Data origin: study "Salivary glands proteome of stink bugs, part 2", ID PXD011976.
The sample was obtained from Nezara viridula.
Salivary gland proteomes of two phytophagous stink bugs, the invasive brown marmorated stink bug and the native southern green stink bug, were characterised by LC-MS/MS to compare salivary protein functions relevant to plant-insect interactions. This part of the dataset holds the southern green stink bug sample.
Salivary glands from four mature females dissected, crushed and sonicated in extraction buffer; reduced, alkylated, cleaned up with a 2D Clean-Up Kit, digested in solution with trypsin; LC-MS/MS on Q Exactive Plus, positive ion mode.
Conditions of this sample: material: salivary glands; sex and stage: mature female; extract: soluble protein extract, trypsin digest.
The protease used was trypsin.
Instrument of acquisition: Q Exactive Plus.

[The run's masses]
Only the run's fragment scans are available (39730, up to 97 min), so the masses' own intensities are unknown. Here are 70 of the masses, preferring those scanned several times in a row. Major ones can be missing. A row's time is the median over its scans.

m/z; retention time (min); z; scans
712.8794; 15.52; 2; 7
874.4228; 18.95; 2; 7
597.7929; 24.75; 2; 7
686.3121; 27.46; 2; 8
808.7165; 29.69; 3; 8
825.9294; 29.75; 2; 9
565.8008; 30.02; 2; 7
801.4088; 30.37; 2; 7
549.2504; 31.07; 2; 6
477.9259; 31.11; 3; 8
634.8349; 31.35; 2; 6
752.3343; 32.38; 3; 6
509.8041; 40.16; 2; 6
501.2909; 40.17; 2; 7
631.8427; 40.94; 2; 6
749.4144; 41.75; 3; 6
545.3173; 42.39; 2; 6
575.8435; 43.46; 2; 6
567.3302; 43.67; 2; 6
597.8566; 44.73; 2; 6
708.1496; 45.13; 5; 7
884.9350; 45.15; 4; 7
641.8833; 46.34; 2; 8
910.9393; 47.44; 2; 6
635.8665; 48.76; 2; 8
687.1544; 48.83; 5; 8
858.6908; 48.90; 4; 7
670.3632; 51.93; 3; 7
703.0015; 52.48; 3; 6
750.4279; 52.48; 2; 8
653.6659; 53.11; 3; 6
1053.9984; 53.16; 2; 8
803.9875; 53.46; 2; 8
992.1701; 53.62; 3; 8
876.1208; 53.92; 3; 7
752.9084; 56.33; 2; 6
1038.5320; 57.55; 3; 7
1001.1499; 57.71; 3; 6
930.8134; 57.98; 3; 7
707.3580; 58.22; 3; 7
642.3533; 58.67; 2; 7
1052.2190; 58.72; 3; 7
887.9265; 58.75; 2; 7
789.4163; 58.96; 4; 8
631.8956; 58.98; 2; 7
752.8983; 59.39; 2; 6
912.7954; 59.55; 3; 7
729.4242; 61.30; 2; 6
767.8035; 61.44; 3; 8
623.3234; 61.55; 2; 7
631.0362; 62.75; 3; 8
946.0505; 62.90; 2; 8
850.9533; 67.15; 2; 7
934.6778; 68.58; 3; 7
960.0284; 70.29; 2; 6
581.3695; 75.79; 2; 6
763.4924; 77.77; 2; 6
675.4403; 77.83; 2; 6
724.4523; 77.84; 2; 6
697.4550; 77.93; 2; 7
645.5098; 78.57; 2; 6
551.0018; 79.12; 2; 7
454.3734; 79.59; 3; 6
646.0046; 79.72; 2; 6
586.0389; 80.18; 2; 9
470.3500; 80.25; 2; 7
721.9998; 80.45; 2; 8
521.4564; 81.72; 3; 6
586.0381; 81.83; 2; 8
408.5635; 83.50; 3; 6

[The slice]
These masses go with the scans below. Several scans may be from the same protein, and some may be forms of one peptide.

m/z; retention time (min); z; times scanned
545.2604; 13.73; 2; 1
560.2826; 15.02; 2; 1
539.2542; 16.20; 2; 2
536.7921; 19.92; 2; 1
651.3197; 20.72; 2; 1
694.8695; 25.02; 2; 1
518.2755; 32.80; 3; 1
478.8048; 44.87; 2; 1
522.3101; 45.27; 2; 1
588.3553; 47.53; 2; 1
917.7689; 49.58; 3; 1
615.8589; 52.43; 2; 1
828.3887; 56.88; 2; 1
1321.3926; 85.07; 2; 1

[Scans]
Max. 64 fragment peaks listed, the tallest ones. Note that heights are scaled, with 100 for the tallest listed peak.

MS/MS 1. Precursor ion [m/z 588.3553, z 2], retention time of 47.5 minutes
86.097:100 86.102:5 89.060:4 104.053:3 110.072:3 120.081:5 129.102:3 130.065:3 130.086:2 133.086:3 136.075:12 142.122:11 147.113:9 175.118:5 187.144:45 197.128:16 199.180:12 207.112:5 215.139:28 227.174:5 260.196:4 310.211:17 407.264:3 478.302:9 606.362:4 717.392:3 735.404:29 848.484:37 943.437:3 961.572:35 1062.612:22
Peak identities:
y(1) +K: 147.113
y(2) +L: 260.196
y(3) +F: 407.264
y(4) +A: 478.302
y(5) +Q: 606.362
y(6) +E: 735.404
y(7) +L: 848.484
y(8) +L: 961.572
y(9) +T: 1062.612
b(2) +IT: 215.139
y(1)-H2O: 129.102
y(1)-NH3: 130.086
y(6)-H2O: 717.392
b(2)-H2O: 197.128
b(3)-H2O: 310.211
a(2): 187.144
internal LL-CO: 199.180
internal LL: 227.174
imm(L/I): 86.097
imm(F): 120.081
Call: ITLLEQAFLK
Conf.: 0.99
Protein: Karst (NEZAVI_LOCUS11437, A0A9P0MU59)

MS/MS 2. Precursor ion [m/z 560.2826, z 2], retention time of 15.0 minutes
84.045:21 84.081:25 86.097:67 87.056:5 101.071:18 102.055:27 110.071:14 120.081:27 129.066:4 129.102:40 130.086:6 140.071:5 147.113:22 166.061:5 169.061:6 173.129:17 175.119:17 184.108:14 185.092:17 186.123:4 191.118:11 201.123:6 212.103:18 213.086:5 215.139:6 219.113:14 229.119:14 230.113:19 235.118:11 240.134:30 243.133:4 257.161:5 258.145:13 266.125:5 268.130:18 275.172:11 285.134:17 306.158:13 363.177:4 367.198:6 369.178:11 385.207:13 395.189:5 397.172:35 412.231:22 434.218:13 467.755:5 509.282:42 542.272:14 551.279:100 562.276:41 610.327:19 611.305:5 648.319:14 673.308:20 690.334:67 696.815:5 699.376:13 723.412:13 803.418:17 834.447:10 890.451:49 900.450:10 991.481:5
Peak identities:
y(1) +R: 175.119
y(2) +M: 306.158
y(3) +Q: 434.218
y(4) +Q: 562.276
y(5) +Q: 690.334
y(6) +I: 803.418
y(7) +S: 890.451
b(2) +QT: 230.113
y(5)-NH3: 673.308
b(2)-H2O: 212.103
b(2)-NH3: 213.086
a(1): 101.071
parent-H2O++: 551.279
internal SI-CO: 173.129
internal SI: 201.123
imm(Q-NH3): 84.045
imm(L/I): 86.097
Call: QTSIQQQMR
Conf.: 0.99
Protein: Karst (NEZAVI_LOCUS11437, A0A9P0MU59)

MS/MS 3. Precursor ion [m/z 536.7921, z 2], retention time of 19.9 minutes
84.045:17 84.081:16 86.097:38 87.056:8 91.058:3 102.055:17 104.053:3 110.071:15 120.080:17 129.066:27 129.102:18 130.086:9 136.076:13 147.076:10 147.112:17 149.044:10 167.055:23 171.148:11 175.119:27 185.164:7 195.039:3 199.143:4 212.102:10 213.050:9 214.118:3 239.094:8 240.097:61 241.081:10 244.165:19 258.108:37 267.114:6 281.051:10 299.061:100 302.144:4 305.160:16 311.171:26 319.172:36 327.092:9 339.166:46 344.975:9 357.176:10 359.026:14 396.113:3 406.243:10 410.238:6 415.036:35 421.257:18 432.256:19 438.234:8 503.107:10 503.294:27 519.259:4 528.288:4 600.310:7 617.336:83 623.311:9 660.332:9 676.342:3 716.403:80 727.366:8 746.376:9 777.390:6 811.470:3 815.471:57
Peak identities:
y(1) +R: 175.119
y(3) +GS: 319.172
y(4) +L: 432.256
y(5) +A: 503.294
y(6) +N: 617.336
y(7) +V: 716.403
y(8) +V: 815.471
b(2) +EQ: 258.108
b(3) +V: 357.176
y(3)-NH3: 302.144
y(6)-NH3: 600.310
b(2)-H2O: 240.097
b(2)-NH3: 241.081
b(3)-H2O: 339.166
b(4)-H2O: 438.234
b(6)-H2O: 623.311
a(1): 102.055
internal VV-CO: 171.148
internal VV: 199.143
internal VN: 214.118
imm(E-H2O): 84.045
imm(L/I): 86.097
imm(N): 87.056
Call: EQVVNALGSR
Conf.: 0.99
Protein: Karst (NEZAVI_LOCUS11437, A0A9P0MU59)

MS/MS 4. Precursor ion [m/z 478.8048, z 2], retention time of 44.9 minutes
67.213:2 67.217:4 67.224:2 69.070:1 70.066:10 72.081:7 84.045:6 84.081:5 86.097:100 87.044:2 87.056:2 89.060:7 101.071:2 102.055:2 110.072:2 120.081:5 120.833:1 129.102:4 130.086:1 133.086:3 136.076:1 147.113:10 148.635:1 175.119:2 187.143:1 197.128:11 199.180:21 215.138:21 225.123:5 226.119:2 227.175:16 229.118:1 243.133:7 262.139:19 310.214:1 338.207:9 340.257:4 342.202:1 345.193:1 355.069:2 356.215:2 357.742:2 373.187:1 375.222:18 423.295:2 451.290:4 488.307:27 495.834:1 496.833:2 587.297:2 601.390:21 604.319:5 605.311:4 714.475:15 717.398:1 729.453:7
Peak identities:
y(1) +K: 147.113
y(2) +D: 262.139
y(3) +L: 375.222
y(4) +L: 488.307
y(5) +L: 601.390
y(6) +L: 714.475
y(6)++: 357.742
b(2) +EL: 243.133
b(3) +L: 356.215
y(1)-H2O: 129.102
y(1)-NH3: 130.086
b(2)-H2O: 225.123
b(3)-H2O: 338.207
b(4)-H2O: 451.290
a(1): 102.055
a(2): 215.138
internal LL-CO: 199.180
internal LL: 227.175
internal LD: 229.118
internal LLL: 340.257
internal LLD: 342.202
imm(E-H2O): 84.045
imm(K-NH3): 84.081
imm(L/I): 86.097
Call: ELLLLLDK
Conf.: 0.99
Protein: Karst (NEZAVI_LOCUS11437, A0A9P0MU59)

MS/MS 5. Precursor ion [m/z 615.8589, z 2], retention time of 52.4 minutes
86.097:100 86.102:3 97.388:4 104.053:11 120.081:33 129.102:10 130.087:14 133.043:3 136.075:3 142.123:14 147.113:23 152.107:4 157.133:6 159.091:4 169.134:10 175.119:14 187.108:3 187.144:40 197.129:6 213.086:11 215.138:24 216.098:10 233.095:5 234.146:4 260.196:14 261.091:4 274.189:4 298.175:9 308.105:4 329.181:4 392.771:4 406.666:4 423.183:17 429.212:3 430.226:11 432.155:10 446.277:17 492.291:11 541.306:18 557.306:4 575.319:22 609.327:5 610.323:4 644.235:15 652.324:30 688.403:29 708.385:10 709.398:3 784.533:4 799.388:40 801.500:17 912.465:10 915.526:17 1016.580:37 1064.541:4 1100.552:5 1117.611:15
Peak identities:
y(1) +K: 147.113
y(2) +I: 260.196
y(3) +W: 446.277
y(4) +E: 575.319
y(5) +L: 688.403
y(6) +L: 801.500
y(7) +N: 915.526
y(8) +T: 1016.580
y(9) +T: 1117.611
b(2) +LT: 215.138
b(4) +TN: 430.226
y(1)-H2O: 129.102
y(1)-NH3: 130.087
y(4)-H2O: 557.306
b(2)-H2O: 197.129
b(3)-H2O: 298.175
a(2): 187.144
internal TN: 216.098
internal TNL: 329.181
internal LEW: 429.212
imm(L/I): 86.097
imm(W): 159.091
Call: LTTNLLEWIK
Conf.: 0.99
Protein: Karst (NEZAVI_LOCUS11437, A0A9P0MU59)

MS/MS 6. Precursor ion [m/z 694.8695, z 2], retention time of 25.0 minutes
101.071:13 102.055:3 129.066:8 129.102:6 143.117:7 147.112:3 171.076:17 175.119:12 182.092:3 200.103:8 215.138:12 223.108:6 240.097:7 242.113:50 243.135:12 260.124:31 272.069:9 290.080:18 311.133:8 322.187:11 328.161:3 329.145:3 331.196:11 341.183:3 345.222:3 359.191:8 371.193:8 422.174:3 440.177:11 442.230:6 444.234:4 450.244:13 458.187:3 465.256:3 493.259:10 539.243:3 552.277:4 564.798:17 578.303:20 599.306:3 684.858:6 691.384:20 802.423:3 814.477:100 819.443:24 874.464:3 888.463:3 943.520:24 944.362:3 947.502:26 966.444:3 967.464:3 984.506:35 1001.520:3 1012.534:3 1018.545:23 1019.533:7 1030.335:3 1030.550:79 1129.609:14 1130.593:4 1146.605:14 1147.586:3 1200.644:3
Peak identities:
y(1) +R: 175.119
y(2) +F: 322.187
y(3) +Q: 450.244
y(4) +Q: 578.303
y(5) +L: 691.384
y(6) +Q: 819.443
y(7) +Q: 947.502
y(8) +A: 1018.545
y(9) +Q: 1146.605
b(2) +LE: 243.135
b(3) +Q: 371.193
b(4) +A: 442.230
y(6)-NH3: 802.423
y(8)-NH3: 1001.520
b(5)-H2O: 552.277
a(2): 215.138
internal EQA-H2O: 311.133
internal QAQ: 328.161
internal EQA: 329.145
imm(Q): 101.071
imm(E): 102.055
Call: LEQAQQLQQFR
Conf.: 0.99
Protein: Karst (NEZAVI_LOCUS11437, A0A9P0MU59)

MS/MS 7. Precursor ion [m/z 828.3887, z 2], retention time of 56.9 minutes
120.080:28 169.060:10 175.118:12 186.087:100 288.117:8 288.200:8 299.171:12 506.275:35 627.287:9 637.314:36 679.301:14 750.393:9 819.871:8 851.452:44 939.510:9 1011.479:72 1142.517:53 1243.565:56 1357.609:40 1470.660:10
Peak identities:
y(1) +R: 175.118
y(2) +L: 288.200
y(4) +SM: 506.275
y(5) +M: 637.314
y(6) +L: 750.393
y(7) +T: 851.452
y(8) +C[Carbamidomethyl]: 1011.479
y(9) +M: 1142.517
y(10) +T: 1243.565
y(11) +N: 1357.609
y(11)++: 679.301
b(2) +AN: 186.087
b(3) +L: 299.171
b(2)-NH3: 169.060
b(6)-H2O: 627.287
parent-NH3++: 819.871
Call: ANLNTMC[Carbamidomethyl]TLMSMLR
Conf.: 0.99
Protein: Karst (NEZAVI_LOCUS11437, A0A9P0MU59)

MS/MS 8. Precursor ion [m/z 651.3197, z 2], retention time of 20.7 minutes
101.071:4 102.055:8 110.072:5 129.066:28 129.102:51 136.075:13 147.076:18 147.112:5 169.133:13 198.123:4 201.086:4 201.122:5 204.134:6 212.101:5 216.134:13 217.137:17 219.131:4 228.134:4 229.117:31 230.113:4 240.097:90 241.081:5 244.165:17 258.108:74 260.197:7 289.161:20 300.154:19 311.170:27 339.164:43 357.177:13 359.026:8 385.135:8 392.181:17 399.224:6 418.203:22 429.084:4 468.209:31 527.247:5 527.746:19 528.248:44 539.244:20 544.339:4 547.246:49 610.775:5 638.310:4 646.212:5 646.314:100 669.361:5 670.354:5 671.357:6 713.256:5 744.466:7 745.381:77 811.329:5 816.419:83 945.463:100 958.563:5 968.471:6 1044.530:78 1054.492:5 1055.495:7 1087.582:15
Peak identities:
y(3) +GGR: 289.161
y(4) +E: 418.203
y(5) +E: 547.246
y(6) +V: 646.314
y(7) +V: 745.381
y(8) +A: 816.419
y(9) +E: 945.463
y(10) +V: 1044.530
b(2) +EQ: 258.108
b(3) +V: 357.177
b(2)-H2O: 240.097
b(2)-NH3: 241.081
b(3)-H2O: 339.164
b(4)-H2O: 468.209
b(5)-H2O: 539.244
b(6)-H2O: 638.310
a(1): 102.055
a(2): 230.113
internal EA: 201.086
internal VE-CO: 201.122
internal QV: 228.134
internal VE: 229.117
internal VEA: 300.154
internal VEAV: 399.224
imm(Q): 101.071
Call: EQVEAVVEEGGR
Conf.: 0.99
Protein: Karst (NEZAVI_LOCUS11437, A0A9P0MU59)

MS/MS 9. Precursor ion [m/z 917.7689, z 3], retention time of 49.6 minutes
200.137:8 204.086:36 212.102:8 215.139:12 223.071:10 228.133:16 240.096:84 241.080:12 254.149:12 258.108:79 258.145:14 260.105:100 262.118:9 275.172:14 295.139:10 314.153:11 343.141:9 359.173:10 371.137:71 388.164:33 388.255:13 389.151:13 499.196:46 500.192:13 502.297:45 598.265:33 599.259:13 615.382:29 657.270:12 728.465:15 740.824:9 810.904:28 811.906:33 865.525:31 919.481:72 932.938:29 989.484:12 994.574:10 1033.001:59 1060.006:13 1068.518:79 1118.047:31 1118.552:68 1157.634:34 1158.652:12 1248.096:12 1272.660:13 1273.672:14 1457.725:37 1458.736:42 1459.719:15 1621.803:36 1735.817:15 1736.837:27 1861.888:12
Peak identities:
y(2) +QK: 275.172
y(3) +L: 388.255
y(4) +N: 502.297
y(5) +L: 615.382
y(6) +L: 728.465
y(7) +H: 865.525
y(8) +E: 994.574
y(9) +Y: 1157.634
y(10) +D: 1272.660
y(12) +GQ: 1457.725
y(13)++ +Y: 810.904
y(14) +D: 1735.817
y(15)++ +E: 932.938
y(16)++ +L: 989.484
y(17)++ +S: 1033.001
y(18)++ +A: 1068.518
y(19)++ +V: 1118.047
b(2) +EQ: 258.108
b(3) +M: 389.151
y(2)-NH3: 258.145
y(18)-NH3++: 1060.006
b(2)-H2O: 240.096
b(2)-NH3: 241.080
b(3)-H2O: 371.137
b(4)-H2O: 499.196
b(5)-H2O: 598.265
internal QV-CO: 200.137
internal QV: 228.133
internal QM: 260.105
internal MQV: 359.173
internal QMQ: 388.164
y(19)++ iso1: 1118.552
y(10) iso1: 1273.672
y(12) iso1: 1458.736
Call: EQMQVASLEDYGQDYEHLLNLQK
Conf.: 0.99
Protein: Karst (NEZAVI_LOCUS11437, A0A9P0MU59)

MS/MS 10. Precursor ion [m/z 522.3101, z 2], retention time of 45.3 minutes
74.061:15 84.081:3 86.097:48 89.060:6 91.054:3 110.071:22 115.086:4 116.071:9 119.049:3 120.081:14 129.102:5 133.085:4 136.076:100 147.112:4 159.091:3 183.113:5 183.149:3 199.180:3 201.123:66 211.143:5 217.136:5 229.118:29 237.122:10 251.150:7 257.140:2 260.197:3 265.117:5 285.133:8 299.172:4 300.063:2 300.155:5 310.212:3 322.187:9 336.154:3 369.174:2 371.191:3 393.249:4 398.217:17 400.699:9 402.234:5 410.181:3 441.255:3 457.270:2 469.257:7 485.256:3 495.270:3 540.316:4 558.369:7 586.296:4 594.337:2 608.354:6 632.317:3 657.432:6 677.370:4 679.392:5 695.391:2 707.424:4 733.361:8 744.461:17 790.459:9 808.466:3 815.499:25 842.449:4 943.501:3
Peak identities:
y(1) +K: 147.112
y(2) +L: 260.197
y(6): 657.432
y(7) +S: 744.461
y(8) +A: 815.499
b(2) +DL: 229.118
b(3) +A: 300.155
y(1)-H2O: 129.102
b(4)-H2O: 369.174
a(2): 201.123
internal ANL: 299.172
imm(K-NH3): 84.081
imm(L/I): 86.097
Call: DLASVANLLK
Conf.: 0.99
Protein: Karst (NEZAVI_LOCUS11437, A0A9P0MU59)

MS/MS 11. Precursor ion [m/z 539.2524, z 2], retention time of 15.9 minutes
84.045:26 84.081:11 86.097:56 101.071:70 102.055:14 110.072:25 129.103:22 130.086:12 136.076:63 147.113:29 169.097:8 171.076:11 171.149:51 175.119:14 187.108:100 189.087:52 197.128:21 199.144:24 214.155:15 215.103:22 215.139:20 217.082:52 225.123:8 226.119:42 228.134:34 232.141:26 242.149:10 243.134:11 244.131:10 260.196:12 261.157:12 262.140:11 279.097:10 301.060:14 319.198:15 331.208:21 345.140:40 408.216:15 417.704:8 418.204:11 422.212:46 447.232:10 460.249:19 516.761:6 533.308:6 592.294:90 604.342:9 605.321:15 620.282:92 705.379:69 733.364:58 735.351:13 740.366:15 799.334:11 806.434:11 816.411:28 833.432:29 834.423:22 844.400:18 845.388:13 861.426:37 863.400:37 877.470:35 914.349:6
Peak identities:
y(1) +R: 175.119
y(2) +G: 232.141
y(3) +V: 331.208
y(4) +E: 460.249
y(5) +C[Carbamidomethyl]: 620.282
y(6) +I: 733.364
y(7) +Q: 861.426
b(2) +SE: 217.082
b(3) +Q: 345.140
y(7)-NH3: 844.400
y(7)-H2O++: 422.212
a(2): 189.087
imm(E-H2O): 84.045
imm(L/I): 86.097
imm(Q): 101.071
imm(E): 102.055
Call: SEQIC[Carbamidomethyl]EVGR
Conf.: 0.99
Protein: Karst (NEZAVI_LOCUS11437, A0A9P0MU59)
Further peaks fit a co-eluting peptide: GSVQLGTDTAK [z=2] - y(1) 147.113, b(3) 244.131, y(3) 319.198, y(6) 592.294, y(7) 705.379, y(8) 833.432

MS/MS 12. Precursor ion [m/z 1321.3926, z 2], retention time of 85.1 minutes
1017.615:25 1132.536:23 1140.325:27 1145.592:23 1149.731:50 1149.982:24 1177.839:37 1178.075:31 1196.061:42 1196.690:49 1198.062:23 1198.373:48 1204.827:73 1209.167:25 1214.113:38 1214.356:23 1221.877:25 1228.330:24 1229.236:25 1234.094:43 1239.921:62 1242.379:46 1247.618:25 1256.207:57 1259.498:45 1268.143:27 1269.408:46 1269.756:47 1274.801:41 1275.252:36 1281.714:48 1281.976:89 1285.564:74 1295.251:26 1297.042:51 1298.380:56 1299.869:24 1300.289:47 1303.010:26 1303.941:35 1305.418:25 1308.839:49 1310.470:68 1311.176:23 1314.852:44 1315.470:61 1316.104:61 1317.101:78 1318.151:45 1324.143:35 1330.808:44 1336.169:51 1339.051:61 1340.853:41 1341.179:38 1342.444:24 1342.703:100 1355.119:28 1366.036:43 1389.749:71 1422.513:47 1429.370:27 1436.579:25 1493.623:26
Peak identities: no assignments
Call: no peptide assigned

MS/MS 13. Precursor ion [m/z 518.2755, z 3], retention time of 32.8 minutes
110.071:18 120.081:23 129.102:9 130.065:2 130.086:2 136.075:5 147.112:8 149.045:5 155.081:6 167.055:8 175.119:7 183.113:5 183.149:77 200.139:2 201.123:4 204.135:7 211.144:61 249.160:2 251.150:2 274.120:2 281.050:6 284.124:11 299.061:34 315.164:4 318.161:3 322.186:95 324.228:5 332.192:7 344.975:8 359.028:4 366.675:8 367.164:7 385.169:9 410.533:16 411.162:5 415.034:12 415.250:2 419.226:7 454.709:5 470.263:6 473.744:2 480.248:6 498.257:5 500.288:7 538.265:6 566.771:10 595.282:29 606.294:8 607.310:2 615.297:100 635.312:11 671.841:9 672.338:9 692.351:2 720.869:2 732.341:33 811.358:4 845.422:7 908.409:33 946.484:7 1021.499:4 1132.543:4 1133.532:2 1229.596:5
Peak identities:
y(1) +R: 175.119
y(2) +F: 322.186
y(4) +TD: 538.265
y(5) +G: 595.282
y(6) +H: 732.341
y(6)++: 366.675
y(7) +I: 845.422
y(8)++ +T: 473.744
y(10) +GE: 1132.543
y(10)++: 566.771
y(11) +P: 1229.596
y(11)++: 615.297
y(11)+++: 410.533
y(12)++ +L: 671.841
b(2) +LP: 211.144
b(3) +L: 324.228
y(11)-H2O++: 606.294
b(12)-H2O++: 607.310
a(2): 183.149
internal PG: 155.081
internal IH: 251.150
internal PGE: 284.124
internal PGET: 385.169
internal HGTD: 411.162
internal PGETI: 498.257
internal PGETIH: 635.312
imm(H): 110.071
imm(F): 120.081
y(12)++ iso1: 672.338
Call: LPLPGETIHGTDFR
Conf.: 0.99
Protein: Ribokinase (NEZAVI_LOCUS10856, A0A9P0MRF7)

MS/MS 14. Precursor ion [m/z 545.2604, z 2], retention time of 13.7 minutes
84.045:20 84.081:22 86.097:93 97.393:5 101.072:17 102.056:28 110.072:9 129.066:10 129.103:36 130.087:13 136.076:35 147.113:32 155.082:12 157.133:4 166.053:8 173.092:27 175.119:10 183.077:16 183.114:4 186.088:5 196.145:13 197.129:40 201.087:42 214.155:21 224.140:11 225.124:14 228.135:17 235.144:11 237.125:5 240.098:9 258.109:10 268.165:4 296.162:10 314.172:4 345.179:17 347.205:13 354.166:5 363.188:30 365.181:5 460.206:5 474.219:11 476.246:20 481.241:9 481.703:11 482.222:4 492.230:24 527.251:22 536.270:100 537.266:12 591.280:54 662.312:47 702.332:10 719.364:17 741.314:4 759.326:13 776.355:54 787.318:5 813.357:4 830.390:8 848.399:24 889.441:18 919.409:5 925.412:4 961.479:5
Peak identities:
y(1) +R: 175.119
y(3) +TA: 347.205
y(4) +E: 476.246
y(5) +D: 591.280
y(6) +A: 662.312
y(7) +N: 776.355
y(8) +L: 889.441
b(2) +EA: 201.087
b(3) +L: 314.172
y(7)-NH3: 759.326
b(2)-H2O: 183.077
b(3)-H2O: 296.162
b(5)-H2O: 481.241
b(5)-NH3: 482.222
a(1): 102.056
a(2): 173.092
imm(E-H2O): 84.045
imm(L/I): 86.097
Call: EALNADETAR
Conf.: 0.99
Protein: Karst (NEZAVI_LOCUS11437, A0A9P0MU59)

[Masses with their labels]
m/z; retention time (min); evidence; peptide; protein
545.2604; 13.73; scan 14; EALNADETAR; Karst (A0A9P0MU59)
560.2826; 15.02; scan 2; QTSIQQQMR; Karst (A0A9P0MU59)
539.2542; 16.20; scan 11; SEQIC[Carbamidomethyl]EVGR; Karst (A0A9P0MU59)
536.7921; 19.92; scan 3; EQVVNALGSR; Karst (A0A9P0MU59)
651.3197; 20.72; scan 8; EQVEAVVEEGGR; Karst (A0A9P0MU59)
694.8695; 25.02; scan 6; LEQAQQLQQFR; Karst (A0A9P0MU59)
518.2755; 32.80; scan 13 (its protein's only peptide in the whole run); LPLPGETIHGTDFR; Ribokinase (A0A9P0MRF7) (rests on one peptide)
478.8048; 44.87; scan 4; ELLLLLDK; Karst (A0A9P0MU59)
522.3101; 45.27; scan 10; DLASVANLLK; Karst (A0A9P0MU59)
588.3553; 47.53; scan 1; ITLLEQAFLK; Karst (A0A9P0MU59)
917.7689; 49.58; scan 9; EQMQVASLEDYGQDYEHLLNLQK; Karst (A0A9P0MU59)
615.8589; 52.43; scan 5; LTTNLLEWIK; Karst (A0A9P0MU59)
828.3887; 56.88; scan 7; ANLNTMC[Carbamidomethyl]TLMSMLR; Karst (A0A9P0MU59)
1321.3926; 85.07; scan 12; unknown; -

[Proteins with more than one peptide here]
- Scans 1, 2, 3, 4, 5, 6, 7, 8, 9, 10, 11 and 14: 12 peptides of Karst (NEZAVI_LOCUS11437, A0A9P0MU59). These scans cover residues 186-195, 388-395, 398-411, 567-575, 1108-1117, 1697-1705, 1740-1762, 2561-2571, 2807-2816, 2935-2944, 3254-3265 and 3474-3483 of its 3989 residues.